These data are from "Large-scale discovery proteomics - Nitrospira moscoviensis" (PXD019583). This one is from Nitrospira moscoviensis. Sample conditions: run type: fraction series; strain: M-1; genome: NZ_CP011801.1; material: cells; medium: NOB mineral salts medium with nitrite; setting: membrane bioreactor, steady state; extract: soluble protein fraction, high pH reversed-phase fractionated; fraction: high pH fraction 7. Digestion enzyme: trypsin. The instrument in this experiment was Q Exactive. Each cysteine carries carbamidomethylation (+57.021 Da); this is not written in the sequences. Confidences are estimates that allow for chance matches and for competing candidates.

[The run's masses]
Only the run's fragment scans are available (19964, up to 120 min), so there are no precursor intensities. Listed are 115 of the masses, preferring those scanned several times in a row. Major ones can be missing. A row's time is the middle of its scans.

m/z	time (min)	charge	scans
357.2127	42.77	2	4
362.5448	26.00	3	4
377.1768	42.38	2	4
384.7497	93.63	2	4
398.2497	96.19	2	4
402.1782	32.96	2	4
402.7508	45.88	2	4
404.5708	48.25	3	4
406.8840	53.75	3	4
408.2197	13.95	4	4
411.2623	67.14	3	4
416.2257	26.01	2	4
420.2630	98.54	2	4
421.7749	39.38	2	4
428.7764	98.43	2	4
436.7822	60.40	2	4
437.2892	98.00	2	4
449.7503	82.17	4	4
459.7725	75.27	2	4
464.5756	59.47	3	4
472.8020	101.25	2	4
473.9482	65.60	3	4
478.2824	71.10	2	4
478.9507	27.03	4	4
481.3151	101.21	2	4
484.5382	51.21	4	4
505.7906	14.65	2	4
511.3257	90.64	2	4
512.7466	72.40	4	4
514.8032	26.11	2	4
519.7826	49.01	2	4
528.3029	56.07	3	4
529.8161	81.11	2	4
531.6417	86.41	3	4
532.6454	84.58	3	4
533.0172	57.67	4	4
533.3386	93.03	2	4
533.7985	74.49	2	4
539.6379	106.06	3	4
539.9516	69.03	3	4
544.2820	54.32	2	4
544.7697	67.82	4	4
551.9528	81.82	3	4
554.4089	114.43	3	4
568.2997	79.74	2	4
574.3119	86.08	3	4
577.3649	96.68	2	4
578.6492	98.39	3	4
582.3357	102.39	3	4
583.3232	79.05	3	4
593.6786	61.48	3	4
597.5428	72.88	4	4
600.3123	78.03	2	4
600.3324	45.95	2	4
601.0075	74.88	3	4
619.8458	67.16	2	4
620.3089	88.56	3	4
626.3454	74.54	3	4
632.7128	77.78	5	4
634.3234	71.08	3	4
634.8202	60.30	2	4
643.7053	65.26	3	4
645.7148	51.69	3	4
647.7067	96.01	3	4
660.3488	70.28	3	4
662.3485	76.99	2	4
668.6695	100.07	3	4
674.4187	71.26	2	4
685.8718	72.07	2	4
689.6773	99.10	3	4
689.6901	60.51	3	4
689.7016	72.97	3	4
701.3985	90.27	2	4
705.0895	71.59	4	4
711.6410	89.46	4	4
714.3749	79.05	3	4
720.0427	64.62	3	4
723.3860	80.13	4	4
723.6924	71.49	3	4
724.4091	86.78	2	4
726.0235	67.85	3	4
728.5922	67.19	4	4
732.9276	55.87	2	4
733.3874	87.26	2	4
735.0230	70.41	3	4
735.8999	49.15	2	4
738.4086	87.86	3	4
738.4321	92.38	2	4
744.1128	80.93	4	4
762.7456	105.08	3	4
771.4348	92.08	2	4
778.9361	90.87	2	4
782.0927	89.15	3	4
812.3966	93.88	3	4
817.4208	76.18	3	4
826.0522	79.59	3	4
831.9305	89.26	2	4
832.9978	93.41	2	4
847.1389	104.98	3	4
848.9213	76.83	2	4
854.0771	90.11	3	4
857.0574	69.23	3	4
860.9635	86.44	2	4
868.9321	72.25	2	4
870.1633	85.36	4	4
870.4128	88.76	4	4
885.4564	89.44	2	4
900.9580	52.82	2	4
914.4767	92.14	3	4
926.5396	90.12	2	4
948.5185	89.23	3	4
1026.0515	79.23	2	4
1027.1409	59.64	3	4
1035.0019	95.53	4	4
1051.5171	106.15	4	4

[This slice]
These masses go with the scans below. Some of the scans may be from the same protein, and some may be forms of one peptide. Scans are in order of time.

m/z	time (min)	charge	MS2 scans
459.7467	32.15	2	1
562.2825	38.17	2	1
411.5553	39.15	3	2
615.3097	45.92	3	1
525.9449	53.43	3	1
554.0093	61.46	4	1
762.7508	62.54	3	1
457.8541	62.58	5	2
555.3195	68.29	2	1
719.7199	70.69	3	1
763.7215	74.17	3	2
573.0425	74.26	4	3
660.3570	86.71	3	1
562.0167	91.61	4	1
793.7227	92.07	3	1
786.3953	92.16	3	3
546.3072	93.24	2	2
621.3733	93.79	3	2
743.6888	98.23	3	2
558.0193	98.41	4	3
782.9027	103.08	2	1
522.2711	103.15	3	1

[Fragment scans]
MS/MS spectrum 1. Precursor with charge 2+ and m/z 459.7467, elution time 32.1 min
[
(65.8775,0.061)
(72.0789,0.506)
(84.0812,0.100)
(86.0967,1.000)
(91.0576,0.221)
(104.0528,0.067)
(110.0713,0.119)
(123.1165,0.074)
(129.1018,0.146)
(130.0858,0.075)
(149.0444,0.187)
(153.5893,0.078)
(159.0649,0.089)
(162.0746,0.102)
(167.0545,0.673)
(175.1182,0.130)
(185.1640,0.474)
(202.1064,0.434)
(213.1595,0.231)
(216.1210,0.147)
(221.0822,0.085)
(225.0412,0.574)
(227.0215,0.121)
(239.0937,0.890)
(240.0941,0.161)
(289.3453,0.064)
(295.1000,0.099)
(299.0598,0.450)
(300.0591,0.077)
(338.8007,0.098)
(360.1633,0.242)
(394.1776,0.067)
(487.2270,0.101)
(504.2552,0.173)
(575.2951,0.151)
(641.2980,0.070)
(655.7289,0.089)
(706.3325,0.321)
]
Shortlist:
1. IVMAPMTR: very strong
What each peak is:
* 72.0789 = imm. V
* 86.0967 = imm. L/I
* 104.0528 = imm. M
* 175.1182 = y_1
* 185.1640 = a_2
* 213.1595 = b_2
* 487.2270 = y_4-NH3
* 504.2552 = y_4
* 575.2951 = y_5
* 706.3325 = y_6

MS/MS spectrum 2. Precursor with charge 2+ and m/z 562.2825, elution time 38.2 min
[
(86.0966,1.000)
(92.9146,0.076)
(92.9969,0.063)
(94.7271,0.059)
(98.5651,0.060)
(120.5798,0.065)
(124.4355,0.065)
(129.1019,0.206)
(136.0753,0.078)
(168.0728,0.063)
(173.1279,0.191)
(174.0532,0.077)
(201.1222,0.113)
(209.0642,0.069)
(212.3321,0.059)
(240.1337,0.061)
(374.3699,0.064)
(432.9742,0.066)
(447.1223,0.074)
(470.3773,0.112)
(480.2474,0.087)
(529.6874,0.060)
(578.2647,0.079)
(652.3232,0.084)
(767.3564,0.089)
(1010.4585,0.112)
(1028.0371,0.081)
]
Shortlist:
1. ISGVDTAGFEK: strong
What each peak is:
* 86.0966 = imm. L/I
* 129.1019 = y_1-H2O
* 173.1279 = a_2
* 201.1222 = b_2
* 240.1337 = b_3-H2O
* 480.2474 = y_4
* 652.3232 = y_6
* 767.3564 = y_7

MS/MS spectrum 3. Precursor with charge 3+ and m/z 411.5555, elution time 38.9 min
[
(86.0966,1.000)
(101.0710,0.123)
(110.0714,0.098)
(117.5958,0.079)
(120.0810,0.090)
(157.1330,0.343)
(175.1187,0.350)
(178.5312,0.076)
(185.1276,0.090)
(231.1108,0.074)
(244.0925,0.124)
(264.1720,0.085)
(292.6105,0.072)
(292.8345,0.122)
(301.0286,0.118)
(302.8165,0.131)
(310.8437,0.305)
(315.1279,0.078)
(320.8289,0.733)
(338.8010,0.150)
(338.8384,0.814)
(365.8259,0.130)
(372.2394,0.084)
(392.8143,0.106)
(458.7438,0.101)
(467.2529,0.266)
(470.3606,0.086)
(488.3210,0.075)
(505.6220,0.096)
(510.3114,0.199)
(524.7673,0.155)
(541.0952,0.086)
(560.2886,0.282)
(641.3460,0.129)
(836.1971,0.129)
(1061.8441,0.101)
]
Shortlist:
1. LADQFMPVRR: very strong
What each peak is:
* 86.0966 = imm. L/I
* 101.0710 = imm. Q
* 120.0810 = imm. F
* 157.1330 = a_2
* 175.1187 = y_1
* 185.1276 = b_2
* 244.0925 = int(DQ)
* 264.1720 = y_4++
* 315.1279 = int(ADQ)
* 458.7438 = y_7-NH3++
* 467.2529 = y_7++
* 510.3114 = y_4-NH3
* 524.7673 = y_8++
* 560.2886 = y_9++
* 641.3460 = y_5-NH3

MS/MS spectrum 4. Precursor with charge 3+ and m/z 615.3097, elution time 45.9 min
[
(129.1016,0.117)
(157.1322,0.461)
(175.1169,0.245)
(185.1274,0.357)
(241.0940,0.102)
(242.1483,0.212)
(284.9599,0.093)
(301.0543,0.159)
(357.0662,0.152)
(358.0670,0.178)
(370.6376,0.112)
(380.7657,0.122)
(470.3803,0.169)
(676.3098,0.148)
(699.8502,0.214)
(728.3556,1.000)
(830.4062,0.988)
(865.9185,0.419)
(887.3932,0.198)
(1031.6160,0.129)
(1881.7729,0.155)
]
Compared with scan 3, this peptide measures about 611.26 Da heavier. Recurring here: scan 3's b_2 and y_1. Shifted by that mass, divided by the ion's charge: that scan's y_8++ to 830.4062 (y_12++ here), y_9++ to 865.9185 (y_13++ here).
Shortlist:
1. LADQFM(ox)PVRREFYR: weak
What each peak is:
* 157.1322 = a_2
* 175.1169 = y_1
* 185.1274 = b_2
* 699.8502 = y_10-H2O++
* 830.4062 = y_12++
* 865.9185 = y_13++

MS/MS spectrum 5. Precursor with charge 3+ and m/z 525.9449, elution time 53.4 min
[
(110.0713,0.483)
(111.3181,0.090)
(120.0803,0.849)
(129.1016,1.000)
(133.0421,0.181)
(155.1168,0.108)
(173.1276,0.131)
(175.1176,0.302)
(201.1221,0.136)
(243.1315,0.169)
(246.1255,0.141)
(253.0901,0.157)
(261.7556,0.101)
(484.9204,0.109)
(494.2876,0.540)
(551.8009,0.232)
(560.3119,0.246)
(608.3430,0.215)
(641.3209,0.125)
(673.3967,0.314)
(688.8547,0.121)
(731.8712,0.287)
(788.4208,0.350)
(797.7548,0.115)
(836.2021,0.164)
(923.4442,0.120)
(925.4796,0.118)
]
Shortlist:
1. LSCLDGLTGITNRR: strong
What each peak is:
* 133.0421 = imm. C(cam)
* 173.1276 = a_2
* 175.1176 = y_1
* 201.1221 = b_2
* 494.2876 = y_9++
* 551.8009 = y_10++
* 608.3430 = y_11++
* 731.8712 = y_13++
Probably mixed in: FKELMHDLSNIAR (3+), giving y_5 560.3119, y_6 673.3967, y_7 788.4208, y_8 925.4796

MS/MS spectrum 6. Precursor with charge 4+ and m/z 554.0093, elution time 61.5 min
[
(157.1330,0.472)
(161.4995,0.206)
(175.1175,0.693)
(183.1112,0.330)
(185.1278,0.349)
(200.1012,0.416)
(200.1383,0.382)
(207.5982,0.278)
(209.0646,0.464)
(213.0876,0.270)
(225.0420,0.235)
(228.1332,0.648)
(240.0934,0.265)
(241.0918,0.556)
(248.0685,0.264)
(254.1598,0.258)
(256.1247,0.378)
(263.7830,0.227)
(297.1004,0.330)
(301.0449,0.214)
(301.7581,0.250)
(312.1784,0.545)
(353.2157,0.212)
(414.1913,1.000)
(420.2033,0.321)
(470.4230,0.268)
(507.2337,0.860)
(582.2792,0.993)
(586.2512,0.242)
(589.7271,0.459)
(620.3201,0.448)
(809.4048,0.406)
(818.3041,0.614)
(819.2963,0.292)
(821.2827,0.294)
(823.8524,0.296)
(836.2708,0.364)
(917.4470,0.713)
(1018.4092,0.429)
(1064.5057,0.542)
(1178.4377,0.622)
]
Shortlist:
1. RPCPALGGLICSLCCGEHR: very strong
What each peak is:
* 175.1175 = y_1
* 207.5982 = b_3++
* 228.1332 = int(LGG)
* 254.1598 = b_2
* 256.1247 = b_4++
* 312.1784 = y_2
* 414.1913 = b_3
* 582.2792 = b_5
* 589.7271 = y_9++
* 809.4048 = b_8
* 818.3041 = y_6
* 1018.4092 = y_8
* 1178.4377 = y_9
Probably mixed in: LAQVGLGGMGHKFPAELSGGMR (4+), giving b_2 185.1278, y_4 420.2033, y_5 507.2337, y_6 620.3201, y_9 917.4470

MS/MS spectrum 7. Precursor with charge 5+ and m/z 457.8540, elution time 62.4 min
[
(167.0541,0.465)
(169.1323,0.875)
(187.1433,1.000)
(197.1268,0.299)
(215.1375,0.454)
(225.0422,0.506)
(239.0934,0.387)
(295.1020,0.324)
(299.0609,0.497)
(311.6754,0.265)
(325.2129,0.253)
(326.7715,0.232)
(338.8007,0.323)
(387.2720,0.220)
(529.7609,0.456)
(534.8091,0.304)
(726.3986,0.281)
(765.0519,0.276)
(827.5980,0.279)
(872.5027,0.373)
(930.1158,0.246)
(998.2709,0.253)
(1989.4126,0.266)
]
Shortlist:
1. TLSPLHVPSGPMPVFAEHLKK: weak
What each peak is:
* 187.1433 = a_2
* 197.1268 = b_2-H2O
* 215.1375 = b_2
* 534.8091 = y_9++
* 872.5027 = y_7

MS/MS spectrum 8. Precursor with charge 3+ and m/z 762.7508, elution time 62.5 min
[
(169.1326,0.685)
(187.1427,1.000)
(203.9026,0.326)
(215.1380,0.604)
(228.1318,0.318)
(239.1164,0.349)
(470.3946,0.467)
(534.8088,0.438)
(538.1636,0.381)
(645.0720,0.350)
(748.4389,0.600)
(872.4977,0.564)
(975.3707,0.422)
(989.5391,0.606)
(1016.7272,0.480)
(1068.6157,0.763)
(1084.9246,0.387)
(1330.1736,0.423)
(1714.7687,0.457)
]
Shortlist:
1. TLSPLHVPSGPMPVFAEHLKK as its M+1 isotope: strong
What each peak is:
* 187.1427 = a_2
* 215.1380 = b_2
* 534.8088 = y_9++
* 748.4389 = b_7
* 872.4977 = y_7
* 989.5391 = b_10
* 1068.6157 = y_9

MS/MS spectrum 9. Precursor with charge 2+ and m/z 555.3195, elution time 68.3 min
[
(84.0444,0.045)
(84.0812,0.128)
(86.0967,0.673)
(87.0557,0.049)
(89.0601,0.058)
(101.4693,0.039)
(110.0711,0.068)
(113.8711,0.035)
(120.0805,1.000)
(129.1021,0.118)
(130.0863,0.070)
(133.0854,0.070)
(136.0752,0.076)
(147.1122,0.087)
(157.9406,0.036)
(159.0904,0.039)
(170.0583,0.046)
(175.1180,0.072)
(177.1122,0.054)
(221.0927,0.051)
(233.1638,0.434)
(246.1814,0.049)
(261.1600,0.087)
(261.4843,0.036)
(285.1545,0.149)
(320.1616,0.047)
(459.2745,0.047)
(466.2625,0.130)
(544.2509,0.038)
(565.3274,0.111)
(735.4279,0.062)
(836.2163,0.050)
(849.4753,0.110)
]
Shortlist:
1. FLNGLVGYVK: very strong
What each peak is:
* 84.0812 = imm. K-NH3
* 86.0967 = imm. L/I
* 87.0557 = imm. N
* 120.0805 = imm. F
* 129.1021 = y_1-H2O
* 130.0863 = y_1-NH3
* 136.0752 = imm. Y
* 147.1122 = y_1
* 221.0927 = int(GY)
* 233.1638 = a_2
* 246.1814 = y_2
* 261.1600 = b_2
* 285.1545 = int(LNG)
* 466.2625 = y_4
* 565.3274 = y_5
* 735.4279 = y_7
* 849.4753 = y_8

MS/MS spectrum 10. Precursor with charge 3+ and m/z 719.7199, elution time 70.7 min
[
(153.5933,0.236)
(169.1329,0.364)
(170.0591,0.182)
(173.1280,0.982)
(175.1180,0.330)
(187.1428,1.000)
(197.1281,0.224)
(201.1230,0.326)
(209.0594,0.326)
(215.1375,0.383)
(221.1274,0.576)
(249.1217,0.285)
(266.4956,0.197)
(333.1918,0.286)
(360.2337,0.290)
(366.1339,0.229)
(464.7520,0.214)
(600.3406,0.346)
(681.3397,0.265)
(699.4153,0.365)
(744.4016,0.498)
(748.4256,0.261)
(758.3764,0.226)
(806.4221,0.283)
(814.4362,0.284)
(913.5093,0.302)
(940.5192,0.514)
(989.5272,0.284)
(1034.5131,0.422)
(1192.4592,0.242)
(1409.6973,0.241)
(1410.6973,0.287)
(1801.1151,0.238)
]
Shortlist:
1. TLSPLHVPSGPMPVFAEHLK: strong
What each peak is:
* 187.1428 = a_2
* 197.1281 = b_2-H2O
* 215.1375 = b_2
* 744.4016 = y_6
* 748.4256 = b_7
* 814.4362 = y_15-H2O++
* 940.5192 = y_8
* 989.5272 = b_10
* 1409.6973 = y_13
* 1410.6973 = y_13 isotope

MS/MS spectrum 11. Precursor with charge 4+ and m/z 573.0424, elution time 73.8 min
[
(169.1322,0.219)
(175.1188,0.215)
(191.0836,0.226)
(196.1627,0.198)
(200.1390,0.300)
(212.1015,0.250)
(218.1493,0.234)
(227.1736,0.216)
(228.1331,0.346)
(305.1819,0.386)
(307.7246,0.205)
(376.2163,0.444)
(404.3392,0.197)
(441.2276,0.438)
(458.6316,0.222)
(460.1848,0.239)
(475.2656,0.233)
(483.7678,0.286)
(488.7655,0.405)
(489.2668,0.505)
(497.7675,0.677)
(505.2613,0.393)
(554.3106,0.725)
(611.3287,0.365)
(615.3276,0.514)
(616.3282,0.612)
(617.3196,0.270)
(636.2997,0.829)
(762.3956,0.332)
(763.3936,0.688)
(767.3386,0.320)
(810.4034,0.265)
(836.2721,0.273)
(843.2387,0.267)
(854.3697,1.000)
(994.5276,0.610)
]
Shortlist:
1. AKGASHVETLINLTSMMEASAK: very strong
What each peak is:
* 200.1390 = b_2
* 218.1493 = y_2
* 227.1736 = int(LI)
* 228.1331 = int(IN)
* 305.1819 = y_3
* 376.2163 = y_4
* 441.2276 = b_9++
* 488.7655 = b_10-H2O++
* 497.7675 = b_10++
* 505.2613 = y_5
* 554.3106 = b_11++
* 611.3287 = b_12++
* 636.2997 = y_6
* 762.3956 = b_8-H2O
* 767.3386 = y_7
* 854.3697 = y_8
* 994.5276 = b_10

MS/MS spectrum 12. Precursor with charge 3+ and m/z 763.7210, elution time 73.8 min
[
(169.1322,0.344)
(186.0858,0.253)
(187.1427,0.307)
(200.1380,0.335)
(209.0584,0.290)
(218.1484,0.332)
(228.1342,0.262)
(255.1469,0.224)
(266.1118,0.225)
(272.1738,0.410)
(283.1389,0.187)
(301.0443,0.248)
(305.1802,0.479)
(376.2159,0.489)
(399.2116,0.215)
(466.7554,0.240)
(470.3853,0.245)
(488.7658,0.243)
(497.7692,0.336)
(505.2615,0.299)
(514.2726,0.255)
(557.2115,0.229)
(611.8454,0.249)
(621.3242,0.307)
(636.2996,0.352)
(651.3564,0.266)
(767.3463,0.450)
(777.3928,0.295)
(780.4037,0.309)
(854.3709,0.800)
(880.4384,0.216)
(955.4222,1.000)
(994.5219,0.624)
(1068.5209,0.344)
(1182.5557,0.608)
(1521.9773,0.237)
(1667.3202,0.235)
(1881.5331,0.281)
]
Same neutral mass as scan 11, in a different charge state and at about the same time. Shared peaks include scan 11's b_10++, y_2, y_3, y_4, y_5, y_6, y_7 and y_8.
Shortlist:
1. AKGASHVETLINLTSMMEASAK: very strong
What each peak is:
* 200.1380 = b_2
* 218.1484 = y_2
* 228.1342 = int(IN)
* 305.1802 = y_3
* 376.2159 = y_4
* 488.7658 = b_10-H2O++
* 497.7692 = b_10++
* 505.2615 = y_5
* 636.2996 = y_6
* 651.3564 = b_7
* 767.3463 = y_7
* 780.4037 = b_8
* 854.3709 = y_8
* 955.4222 = y_9
* 994.5219 = b_10
* 1068.5209 = y_10
* 1182.5557 = y_11

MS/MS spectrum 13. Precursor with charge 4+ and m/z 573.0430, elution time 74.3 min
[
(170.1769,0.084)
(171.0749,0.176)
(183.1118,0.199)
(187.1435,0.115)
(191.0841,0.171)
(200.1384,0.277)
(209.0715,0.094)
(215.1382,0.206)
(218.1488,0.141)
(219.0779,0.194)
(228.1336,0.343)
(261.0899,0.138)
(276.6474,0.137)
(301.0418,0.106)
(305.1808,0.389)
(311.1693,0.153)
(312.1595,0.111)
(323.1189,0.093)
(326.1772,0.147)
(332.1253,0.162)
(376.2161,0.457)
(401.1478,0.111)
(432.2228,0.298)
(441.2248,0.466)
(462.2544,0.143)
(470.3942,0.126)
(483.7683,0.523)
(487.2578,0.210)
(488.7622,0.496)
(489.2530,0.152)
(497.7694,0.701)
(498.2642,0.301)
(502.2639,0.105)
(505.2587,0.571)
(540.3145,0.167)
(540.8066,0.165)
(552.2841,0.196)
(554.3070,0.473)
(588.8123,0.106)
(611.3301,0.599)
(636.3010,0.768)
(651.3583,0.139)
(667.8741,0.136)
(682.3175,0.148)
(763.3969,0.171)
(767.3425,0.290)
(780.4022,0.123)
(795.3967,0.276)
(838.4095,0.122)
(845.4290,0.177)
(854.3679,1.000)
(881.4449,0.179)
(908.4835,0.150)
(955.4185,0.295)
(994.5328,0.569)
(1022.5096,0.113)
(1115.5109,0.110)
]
Same neutral mass as scan 12, at another charge and at about the same time. The peaks in common include scan 12's y_2, y_3, y_4, y_5, y_6, y_7, y_8 and y_9.
Shortlist:
1. AKGASHVETLINLTSMMEASAK: very strong
What each peak is:
* 183.1118 = b_2-NH3
* 187.1435 = int(TL-CO)
* 191.0841 = int(SM-CO)
* 200.1384 = b_2
* 215.1382 = int(TL)
* 218.1488 = y_2
* 219.0779 = int(SM)
* 228.1336 = int(IN)
* 261.0899 = int(ME)
* 276.6474 = b_6++
* 305.1808 = y_3
* 311.1693 = b_4-NH3
* 326.1772 = b_7++
* 332.1253 = int(MEA)
* 376.2161 = y_4
* 432.2228 = b_9-H2O++
* 441.2248 = b_9++
* 487.2578 = y_5-H2O
* 488.7622 = b_10-H2O++
* 489.2530 = b_10-NH3++
* 497.7694 = b_10++
* 505.2587 = y_5
* 552.2841 = b_6
* 554.3070 = b_11++
* 611.3301 = b_12++
* 636.3010 = y_6
* 651.3583 = b_7
* 667.8741 = b_13++
* 767.3425 = y_7
* 780.4022 = b_8
* 854.3679 = y_8
* 881.4449 = b_9
* 955.4185 = y_9
* 994.5328 = b_10

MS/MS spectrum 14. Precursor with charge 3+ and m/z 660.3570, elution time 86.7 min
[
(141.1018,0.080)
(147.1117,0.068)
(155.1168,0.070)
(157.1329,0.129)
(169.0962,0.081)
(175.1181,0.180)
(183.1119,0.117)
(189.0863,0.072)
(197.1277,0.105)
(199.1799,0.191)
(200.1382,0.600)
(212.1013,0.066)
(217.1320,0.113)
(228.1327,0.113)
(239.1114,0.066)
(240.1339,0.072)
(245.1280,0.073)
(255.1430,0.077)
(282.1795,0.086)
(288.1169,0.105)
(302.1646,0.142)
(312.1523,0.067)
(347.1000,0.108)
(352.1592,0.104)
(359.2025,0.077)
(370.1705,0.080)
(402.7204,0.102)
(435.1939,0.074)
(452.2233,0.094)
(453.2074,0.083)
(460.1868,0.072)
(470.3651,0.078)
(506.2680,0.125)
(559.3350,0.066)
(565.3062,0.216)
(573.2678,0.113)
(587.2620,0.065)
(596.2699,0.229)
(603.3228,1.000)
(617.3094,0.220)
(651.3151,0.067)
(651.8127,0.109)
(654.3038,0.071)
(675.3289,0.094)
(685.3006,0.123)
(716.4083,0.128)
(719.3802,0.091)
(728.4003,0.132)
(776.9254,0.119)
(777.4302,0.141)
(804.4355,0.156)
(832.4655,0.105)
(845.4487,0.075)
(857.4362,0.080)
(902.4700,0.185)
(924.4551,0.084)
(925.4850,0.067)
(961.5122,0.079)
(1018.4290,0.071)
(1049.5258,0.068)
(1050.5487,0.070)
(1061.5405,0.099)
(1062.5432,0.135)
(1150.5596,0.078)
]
Shortlist:
1. SAHGVLPAALTELCGEIIK: very strong
What each peak is:
* 147.1117 = y_1
* 402.7204 = b_9++
* 452.2233 = b_5
* 559.3350 = y_5
* 565.3062 = b_6
* 719.3802 = y_6
* 804.4355 = b_9
* 832.4655 = y_7
* 902.4700 = y_17-NH3++
* 961.5122 = y_8
* 1062.5432 = y_9
Probably mixed in: NLPGGGTTMTFGEIPFSPR (3+), giving y_1 175.1181, b_2 228.1327, y_3 359.2025, y_4 506.2680, y_5 603.3228, y_6 716.4083, y_7 845.4487

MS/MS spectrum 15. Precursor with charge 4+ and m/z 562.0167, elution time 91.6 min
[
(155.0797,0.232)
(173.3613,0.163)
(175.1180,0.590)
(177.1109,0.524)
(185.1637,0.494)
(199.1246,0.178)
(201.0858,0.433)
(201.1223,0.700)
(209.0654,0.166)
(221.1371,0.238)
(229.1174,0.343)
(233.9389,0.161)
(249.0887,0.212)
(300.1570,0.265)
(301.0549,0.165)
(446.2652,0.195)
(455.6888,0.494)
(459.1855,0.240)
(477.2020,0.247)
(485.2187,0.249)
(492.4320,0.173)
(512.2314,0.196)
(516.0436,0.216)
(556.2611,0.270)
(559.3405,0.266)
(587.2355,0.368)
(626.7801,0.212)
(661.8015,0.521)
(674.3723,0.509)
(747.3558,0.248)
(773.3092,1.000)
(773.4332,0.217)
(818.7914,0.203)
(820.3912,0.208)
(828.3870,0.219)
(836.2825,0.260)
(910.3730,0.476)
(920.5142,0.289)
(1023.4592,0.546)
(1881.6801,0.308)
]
Shortlist:
1. IDITM(ox)YGIAEVLHWCHDR: strong
What each peak is:
* 175.1180 = y_1
* 201.0858 = int(AE)
* 201.1223 = a_2
* 229.1174 = b_2
* 249.0887 = int(TM(ox))
* 300.1570 = int(AEV)
* 455.6888 = y_6++
* 477.2020 = int(DITM(ox))
* 512.2314 = y_7++
* 587.2355 = y_4
* 661.8015 = y_10++
* 773.3092 = y_5
* 828.3870 = y_13++
* 910.3730 = y_6
* 1023.4592 = y_7

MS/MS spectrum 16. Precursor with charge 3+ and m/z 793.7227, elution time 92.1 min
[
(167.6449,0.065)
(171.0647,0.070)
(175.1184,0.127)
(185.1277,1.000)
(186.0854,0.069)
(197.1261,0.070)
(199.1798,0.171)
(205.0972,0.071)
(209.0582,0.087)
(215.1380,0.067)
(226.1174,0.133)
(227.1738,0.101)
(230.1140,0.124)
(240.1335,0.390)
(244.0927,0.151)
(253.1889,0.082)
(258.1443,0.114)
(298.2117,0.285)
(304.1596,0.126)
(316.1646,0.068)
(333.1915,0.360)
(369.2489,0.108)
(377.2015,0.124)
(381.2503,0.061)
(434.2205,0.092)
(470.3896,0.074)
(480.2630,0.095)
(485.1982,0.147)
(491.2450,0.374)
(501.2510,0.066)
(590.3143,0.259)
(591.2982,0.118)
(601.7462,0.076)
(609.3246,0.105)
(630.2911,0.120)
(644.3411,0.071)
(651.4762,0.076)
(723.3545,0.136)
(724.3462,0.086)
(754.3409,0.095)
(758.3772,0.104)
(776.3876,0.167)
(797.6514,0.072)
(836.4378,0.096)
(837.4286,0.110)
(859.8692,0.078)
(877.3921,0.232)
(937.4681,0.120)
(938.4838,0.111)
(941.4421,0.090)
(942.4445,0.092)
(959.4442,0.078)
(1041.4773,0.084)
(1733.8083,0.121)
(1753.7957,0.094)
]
Shortlist:
1. ALLAEKPQSGDYFTLDQFWK with a sodium ion in place of a proton (+21.982 Da); the site is not settled: strong
What each peak is:
* 185.1277 = b_2
* 298.2117 = b_3
* 316.1646 = y_2-NH3
* 333.1915 = y_2
* 369.2489 = b_4
* 480.2630 = y_3
* 591.2982 = y_4-NH3
* 723.3545 = y_5
* 836.4378 = y_6
* 877.3921 = y_14++
* 937.4681 = y_7
* 941.4421 = y_15++
* 1041.4773 = y_17++
* 1753.7957 = y_14

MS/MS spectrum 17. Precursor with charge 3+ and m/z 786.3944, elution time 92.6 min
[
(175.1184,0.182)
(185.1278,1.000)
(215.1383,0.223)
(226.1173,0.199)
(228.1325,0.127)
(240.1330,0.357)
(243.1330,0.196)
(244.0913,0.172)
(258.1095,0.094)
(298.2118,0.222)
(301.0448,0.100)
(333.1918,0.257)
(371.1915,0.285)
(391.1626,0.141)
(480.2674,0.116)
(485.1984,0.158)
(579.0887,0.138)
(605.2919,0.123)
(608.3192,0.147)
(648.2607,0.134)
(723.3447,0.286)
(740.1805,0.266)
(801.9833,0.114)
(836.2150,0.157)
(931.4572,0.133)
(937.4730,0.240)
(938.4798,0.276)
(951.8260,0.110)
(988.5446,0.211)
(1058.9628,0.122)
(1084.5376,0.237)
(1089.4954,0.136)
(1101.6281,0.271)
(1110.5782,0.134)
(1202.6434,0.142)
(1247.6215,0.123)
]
Compared with scan 16, the neutral mass is about 21.98 Da lighter. Recurring here: that scan's b_2, b_3, y_2, y_5 and y_7.
Shortlist:
1. ALLAEKPQSGDYFTLDQFWK: strong
What each peak is:
* 185.1278 = b_2
* 298.2118 = b_3
* 333.1918 = y_2
* 391.1626 = int(DQF)
* 485.1984 = int(PQSGD)
* 608.3192 = y_4
* 648.2607 = int(PQSGDY)
* 723.3447 = y_5
* 937.4730 = y_7
* 938.4798 = y_7 isotope
* 1084.5376 = y_8
* 1110.5782 = b_11
* 1247.6215 = y_9

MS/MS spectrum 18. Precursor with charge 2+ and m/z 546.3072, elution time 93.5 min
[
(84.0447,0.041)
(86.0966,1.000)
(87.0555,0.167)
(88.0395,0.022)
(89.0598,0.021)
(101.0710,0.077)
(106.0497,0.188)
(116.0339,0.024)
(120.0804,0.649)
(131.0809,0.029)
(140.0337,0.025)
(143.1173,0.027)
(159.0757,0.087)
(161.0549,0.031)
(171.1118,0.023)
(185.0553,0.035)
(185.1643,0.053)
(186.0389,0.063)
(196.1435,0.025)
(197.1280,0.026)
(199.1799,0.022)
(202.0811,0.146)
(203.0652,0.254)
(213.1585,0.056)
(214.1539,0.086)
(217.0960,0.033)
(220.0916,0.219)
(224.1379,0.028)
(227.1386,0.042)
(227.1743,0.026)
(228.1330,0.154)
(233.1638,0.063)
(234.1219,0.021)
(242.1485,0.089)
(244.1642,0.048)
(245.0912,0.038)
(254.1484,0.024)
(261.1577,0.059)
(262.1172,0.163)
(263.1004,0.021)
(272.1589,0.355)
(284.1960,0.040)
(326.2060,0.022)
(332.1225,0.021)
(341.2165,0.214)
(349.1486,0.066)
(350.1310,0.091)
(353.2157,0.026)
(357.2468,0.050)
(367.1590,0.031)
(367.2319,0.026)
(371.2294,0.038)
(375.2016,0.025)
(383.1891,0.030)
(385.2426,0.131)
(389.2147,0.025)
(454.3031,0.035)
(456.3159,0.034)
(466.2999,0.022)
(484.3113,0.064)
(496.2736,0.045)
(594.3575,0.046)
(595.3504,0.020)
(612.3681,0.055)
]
Shortlist:
1. TGILVQIFNS: very strong
What each peak is:
* 84.0447 = imm. Q-NH3
* 86.0966 = imm. L/I
* 87.0555 = imm. N
* 88.0395 = y_1-H2O
* 101.0710 = imm. Q
* 106.0497 = y_1
* 120.0804 = imm. F
* 131.0809 = a_2
* 143.1173 = int(GI-CO)
* 159.0757 = b_2
* 171.1118 = int(GI)
* 185.1643 = int(LV-CO)
* 199.1799 = int(IL-CO)
* 202.0811 = y_2-H2O
* 203.0652 = y_2-NH3
* 213.1585 = int(LV)
* 214.1539 = int(QI-CO)
* 220.0916 = y_2
* 227.1743 = int(IL)
* 228.1330 = int(VQ)
* 233.1638 = int(IF-CO)
* 234.1219 = int(FN-CO)
* 242.1485 = int(QI)
* 244.1642 = a_3
* 254.1484 = b_3-H2O
* 261.1577 = int(IF)
* 262.1172 = int(FN)
* 272.1589 = b_3
* 284.1960 = int(GIL)
* 341.2165 = int(LVQ)
* 349.1486 = y_3-H2O
* 350.1310 = y_3-NH3
* 357.2468 = a_4
* 367.1590 = y_3
* 367.2319 = b_4-H2O
* 375.2016 = int(IFN)
* 385.2426 = b_4
* 389.2147 = int(QIF)
* 454.3031 = int(ILVQ)
* 456.3159 = a_5
* 466.2999 = b_5-H2O
* 484.3113 = b_5
* 594.3575 = b_6-H2O
* 612.3681 = b_6

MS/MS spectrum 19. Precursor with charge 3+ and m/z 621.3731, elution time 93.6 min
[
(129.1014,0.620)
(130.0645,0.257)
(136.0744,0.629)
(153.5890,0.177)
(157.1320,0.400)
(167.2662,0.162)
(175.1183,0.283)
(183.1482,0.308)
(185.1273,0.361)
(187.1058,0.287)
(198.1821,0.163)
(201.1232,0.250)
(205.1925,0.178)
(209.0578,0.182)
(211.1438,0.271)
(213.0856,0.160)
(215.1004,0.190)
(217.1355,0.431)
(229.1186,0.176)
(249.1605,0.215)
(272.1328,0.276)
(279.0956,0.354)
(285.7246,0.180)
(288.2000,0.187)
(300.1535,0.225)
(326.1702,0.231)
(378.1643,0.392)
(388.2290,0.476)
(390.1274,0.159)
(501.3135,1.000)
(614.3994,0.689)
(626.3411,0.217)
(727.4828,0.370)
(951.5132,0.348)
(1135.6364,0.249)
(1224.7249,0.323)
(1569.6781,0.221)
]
Shortlist:
1. LADPLKPTDLALLLVNR: very strong
What each peak is:
* 157.1320 = a_2
* 175.1183 = y_1
* 183.1482 = int(PL-CO)
* 185.1273 = b_2
* 201.1232 = int(DL-CO)
* 211.1438 = int(PL)
* 213.0856 = int(DP)
* 229.1186 = int(DL)
* 272.1328 = y_2-NH3
* 300.1535 = b_3
* 326.1702 = int(DPL)
* 388.2290 = y_3
* 501.3135 = y_4
* 614.3994 = y_5
* 727.4828 = y_6
* 951.5132 = b_9
* 1135.6364 = b_11
* 1224.7249 = y_11

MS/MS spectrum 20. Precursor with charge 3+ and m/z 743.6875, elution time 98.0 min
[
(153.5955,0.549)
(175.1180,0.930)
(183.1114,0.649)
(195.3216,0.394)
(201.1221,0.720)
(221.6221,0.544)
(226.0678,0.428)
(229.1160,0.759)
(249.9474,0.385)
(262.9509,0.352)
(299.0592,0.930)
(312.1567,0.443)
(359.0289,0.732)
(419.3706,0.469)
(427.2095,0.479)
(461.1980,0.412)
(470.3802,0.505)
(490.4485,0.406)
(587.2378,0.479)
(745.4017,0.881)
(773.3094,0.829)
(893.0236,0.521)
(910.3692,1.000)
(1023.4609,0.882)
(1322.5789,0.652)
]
Relative to scan 15, the neutral mass is about 16.00 Da lighter. The peaks in common include scan 15's b_2, y_1, y_4, y_5, y_6 and y_7.
Shortlist:
1. IDITMYGIAEVLHWCHDR: strong
What each peak is:
* 175.1180 = y_1
* 201.1221 = a_2
* 229.1160 = b_2
* 427.2095 = y_3
* 587.2378 = y_4
* 773.3094 = y_5
* 910.3692 = y_6
* 1023.4609 = y_7

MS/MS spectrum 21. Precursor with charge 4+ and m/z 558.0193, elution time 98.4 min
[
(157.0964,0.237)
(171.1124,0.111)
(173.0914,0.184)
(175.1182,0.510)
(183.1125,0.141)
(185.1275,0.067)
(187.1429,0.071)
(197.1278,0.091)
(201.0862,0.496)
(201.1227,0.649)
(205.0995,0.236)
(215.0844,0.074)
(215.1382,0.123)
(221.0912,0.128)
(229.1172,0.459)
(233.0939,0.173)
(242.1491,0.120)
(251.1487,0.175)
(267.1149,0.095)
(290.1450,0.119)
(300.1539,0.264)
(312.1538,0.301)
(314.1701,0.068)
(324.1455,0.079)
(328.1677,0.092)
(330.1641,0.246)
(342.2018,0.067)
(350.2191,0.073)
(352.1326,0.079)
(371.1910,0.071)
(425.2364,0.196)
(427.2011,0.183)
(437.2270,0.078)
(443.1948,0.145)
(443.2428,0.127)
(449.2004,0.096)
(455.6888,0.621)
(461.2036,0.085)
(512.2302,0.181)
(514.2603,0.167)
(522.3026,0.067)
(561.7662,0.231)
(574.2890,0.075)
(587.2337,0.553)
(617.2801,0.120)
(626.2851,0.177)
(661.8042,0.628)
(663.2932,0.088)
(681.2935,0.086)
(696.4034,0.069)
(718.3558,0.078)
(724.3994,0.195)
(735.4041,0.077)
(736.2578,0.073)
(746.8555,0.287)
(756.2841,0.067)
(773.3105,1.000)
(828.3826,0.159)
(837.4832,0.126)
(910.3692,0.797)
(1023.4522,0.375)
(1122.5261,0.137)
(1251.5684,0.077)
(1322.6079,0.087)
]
Same neutral mass as scan 20, at another charge and at about the same time. Shared peaks include scan 20's b_2, y_1, y_3, y_4, y_5, y_6 and y_7.
Shortlist:
1. IDITMYGIAEVLHWCHDR: very strong
What each peak is:
* 171.1124 = int(GI)
* 173.0914 = int(AE-CO)
* 175.1182 = y_1
* 185.1275 = int(IA)
* 187.1429 = int(IT-CO)
* 197.1278 = int(IT-H2O)
* 201.0862 = int(AE)
* 201.1227 = a_2
* 205.0995 = y_3-H2O++
* 215.0844 = int(TM-H2O)
* 215.1382 = int(IT)
* 221.0912 = int(YG)
* 229.1172 = b_2
* 233.0939 = int(TM)
* 242.1491 = int(GIA)
* 251.1487 = int(LH)
* 290.1450 = y_2
* 300.1539 = int(AEV)
* 312.1538 = int(DIT-H2O)
* 314.1701 = int(IAE)
* 324.1455 = int(HW)
* 330.1641 = int(DIT)
* 342.2018 = b_3
* 350.2191 = int(VLH)
* 352.1326 = int(MYG)
* 371.1910 = int(GIAE)
* 425.2364 = b_4-H2O
* 427.2011 = y_3
* 437.2270 = int(LHW)
* 455.6888 = y_6++
* 461.2036 = int(DITM)
* 512.2302 = y_7++
* 561.7662 = y_8++
* 574.2890 = b_5
* 587.2337 = y_4
* 617.2801 = y_9-H2O++
* 626.2851 = y_9++
* 661.8042 = y_10++
* 746.8555 = y_12++
* 756.2841 = y_5-NH3
* 773.3105 = y_5
* 828.3826 = y_13++
* 910.3692 = y_6
* 1023.4522 = y_7
* 1122.5261 = y_8
* 1251.5684 = y_9
* 1322.6079 = y_10
Probably mixed in: REDIPLLVEAFLQK (3+), giving b_4 514.2603, b_6 724.3994, y_6 735.4041, b_7 837.4832

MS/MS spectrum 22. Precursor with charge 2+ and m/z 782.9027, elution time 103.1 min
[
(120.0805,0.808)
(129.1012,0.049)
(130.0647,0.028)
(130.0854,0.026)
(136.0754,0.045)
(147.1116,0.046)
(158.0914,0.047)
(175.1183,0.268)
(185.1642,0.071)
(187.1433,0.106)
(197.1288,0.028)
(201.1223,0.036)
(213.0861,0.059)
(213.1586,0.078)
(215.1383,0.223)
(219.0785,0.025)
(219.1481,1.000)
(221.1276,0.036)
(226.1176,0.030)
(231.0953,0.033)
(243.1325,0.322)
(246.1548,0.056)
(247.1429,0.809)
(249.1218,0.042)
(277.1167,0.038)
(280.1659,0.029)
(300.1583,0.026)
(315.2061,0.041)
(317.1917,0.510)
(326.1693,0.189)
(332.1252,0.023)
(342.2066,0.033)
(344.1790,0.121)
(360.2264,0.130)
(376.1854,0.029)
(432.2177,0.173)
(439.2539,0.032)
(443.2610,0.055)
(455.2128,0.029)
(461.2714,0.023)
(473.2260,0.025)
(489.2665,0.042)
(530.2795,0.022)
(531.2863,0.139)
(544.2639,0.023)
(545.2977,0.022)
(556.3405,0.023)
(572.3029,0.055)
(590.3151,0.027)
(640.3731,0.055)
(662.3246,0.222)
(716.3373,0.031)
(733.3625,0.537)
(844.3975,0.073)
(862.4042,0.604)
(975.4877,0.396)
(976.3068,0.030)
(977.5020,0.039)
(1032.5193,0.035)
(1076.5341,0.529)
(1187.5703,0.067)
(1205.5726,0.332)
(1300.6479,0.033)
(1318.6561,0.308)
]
Shortlist:
1. FVLETLEAMVDAAR: very strong
What each peak is:
* 120.0805 = imm. F
* 158.0914 = y_1-NH3
* 175.1183 = y_1
* 185.1642 = int(VL-CO)
* 187.1433 = int(TL-CO)
* 197.1288 = int(TL-H2O)
* 213.0861 = int(ET-H2O)
* 213.1586 = int(VL)
* 215.1383 = int(TL)
* 219.1481 = a_2
* 231.0953 = int(ET)
* 243.1325 = int(LE)
* 246.1548 = y_2
* 247.1429 = b_2
* 317.1917 = y_3
* 326.1693 = int(LET-H2O)
* 332.1252 = int(EAM)
* 344.1790 = int(LET)
* 360.2264 = b_3
* 432.2177 = y_4
* 461.2714 = a_4
* 489.2665 = b_4
* 531.2863 = y_5
* 572.3029 = b_5-H2O
* 590.3151 = b_5
* 662.3246 = y_6
* 716.3373 = y_7-NH3
* 733.3625 = y_7
* 844.3975 = y_8-H2O
* 862.4042 = y_8
* 975.4877 = y_9
* 1076.5341 = y_10
* 1187.5703 = y_11-H2O
* 1205.5726 = y_11
* 1300.6479 = y_12-H2O
* 1318.6561 = y_12

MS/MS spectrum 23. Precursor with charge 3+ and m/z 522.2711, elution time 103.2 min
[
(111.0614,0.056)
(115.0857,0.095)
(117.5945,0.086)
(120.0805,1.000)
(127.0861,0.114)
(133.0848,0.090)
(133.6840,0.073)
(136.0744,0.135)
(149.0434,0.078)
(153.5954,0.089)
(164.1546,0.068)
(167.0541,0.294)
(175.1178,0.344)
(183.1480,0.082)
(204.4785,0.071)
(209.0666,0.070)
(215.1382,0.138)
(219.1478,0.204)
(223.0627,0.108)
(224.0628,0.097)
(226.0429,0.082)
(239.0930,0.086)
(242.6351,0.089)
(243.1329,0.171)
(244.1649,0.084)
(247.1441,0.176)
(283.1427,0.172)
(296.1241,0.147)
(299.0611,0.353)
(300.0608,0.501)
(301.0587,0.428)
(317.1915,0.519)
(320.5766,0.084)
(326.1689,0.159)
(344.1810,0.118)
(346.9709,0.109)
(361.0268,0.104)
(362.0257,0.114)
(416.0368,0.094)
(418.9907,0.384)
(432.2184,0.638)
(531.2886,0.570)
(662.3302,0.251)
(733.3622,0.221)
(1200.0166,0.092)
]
Same neutral mass as scan 22, at another charge and at about the same time. Shared peaks include scan 22's b_2, y_1, y_3, y_4, y_5, y_6 and y_7.
Shortlist:
1. FVLETLEAMVDAAR: very strong
What each peak is:
* 120.0805 = imm. F
* 175.1178 = y_1
* 215.1382 = int(TL)
* 219.1478 = a_2
* 243.1329 = int(LE)
* 247.1441 = b_2
* 317.1915 = y_3
* 326.1689 = int(LET-H2O)
* 344.1810 = int(LET)
* 432.2184 = y_4
* 531.2886 = y_5
* 662.3302 = y_6
* 733.3622 = y_7

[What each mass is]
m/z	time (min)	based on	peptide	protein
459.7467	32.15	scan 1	IVMAPMTR	nemA
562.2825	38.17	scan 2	ISGVDTAGFEK	Uncharacterized protein (A0A0K2G7F4)
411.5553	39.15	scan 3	LADQFMPVRR	Uncharacterized protein (A0A0K2G911)
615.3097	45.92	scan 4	LADQFM(ox)PVRREFYR (uncertain)	Uncharacterized protein (A0A0K2G911), if the peptide is right
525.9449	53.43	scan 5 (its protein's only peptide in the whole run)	LSCLDGLTGITNRR	diguanylate cyclase (A0A0K2G9L9) (rests on one peptide)
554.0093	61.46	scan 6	RPCPALGGLICSLCCGEHR	Uncharacterized protein (A0A0K2G911)
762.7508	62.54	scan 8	TLSPLHVPSGPMPVFAEHLKK as its M+1 isotope	Uncharacterized protein (A0A0K2G911)
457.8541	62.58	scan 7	TLSPLHVPSGPMPVFAEHLKK (uncertain)	Uncharacterized protein (A0A0K2G911), if the peptide is right
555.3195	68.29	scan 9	FLNGLVGYVK	Uncharacterized protein (A0A0K2G911)
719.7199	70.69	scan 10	TLSPLHVPSGPMPVFAEHLK	Uncharacterized protein (A0A0K2G911)
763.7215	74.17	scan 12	AKGASHVETLINLTSMMEASAK	Lipoprotein (A0A0K2GHS3)
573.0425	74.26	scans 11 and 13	AKGASHVETLINLTSMMEASAK	Lipoprotein (A0A0K2GHS3)
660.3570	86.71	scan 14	SAHGVLPAALTELCGEIIK	HTH luxR-type domain-containing protein (A0A0K2GFT1)
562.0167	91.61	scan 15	IDITM(ox)YGIAEVLHWCHDR	Uncharacterized protein (A0A0K2G7F4)
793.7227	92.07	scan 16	ALLAEKPQSGDYFTLDQFWK + a sodium ion in place of a proton (+21.982 Da) (site open)	Uncharacterized protein (A0A0K2G7F4)
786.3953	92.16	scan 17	ALLAEKPQSGDYFTLDQFWK	Uncharacterized protein (A0A0K2G7F4)
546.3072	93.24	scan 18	TGILVQIFNS	HTH luxR-type domain-containing protein (A0A0K2GFT1)
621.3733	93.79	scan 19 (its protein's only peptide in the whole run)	LADPLKPTDLALLLVNR	degP (rests on one peptide)
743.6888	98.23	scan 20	IDITMYGIAEVLHWCHDR	Uncharacterized protein (A0A0K2G7F4)
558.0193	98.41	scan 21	IDITMYGIAEVLHWCHDR	Uncharacterized protein (A0A0K2G7F4)
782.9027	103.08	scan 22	FVLETLEAMVDAAR	nemA
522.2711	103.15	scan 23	FVLETLEAMVDAAR	nemA

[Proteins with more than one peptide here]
- Scans 1, 22 and 23: 2 peptides of N-ethylmaleimide reductase (nemA, A0A0K2G676). These scans cover residues 21-28 and 209-222 of its 363 residues.
- Scans 2, 15, 16, 17, 20 and 21: 3 peptides of Uncharacterized protein (NITMOv2_0363, A0A0K2G7F4). These scans cover residues 7-24, 29-39 and 42-61 of its 106 residues.
- Scans 3, 6, 8, 9 and 10: 5 peptides of Uncharacterized protein (NITMOv2_0666, A0A0K2G911). These scans cover residues 14-32, 56-65, 115-135 and 178-187 of its 232 residues. Scans 4 and 7 may belong here too.
- Scans 14 and 18: 2 peptides of HTH luxR-type domain-containing protein (NITMOv2_3419, A0A0K2GFT1). These scans cover residues 58-76 and 193-202 of its 202 residues.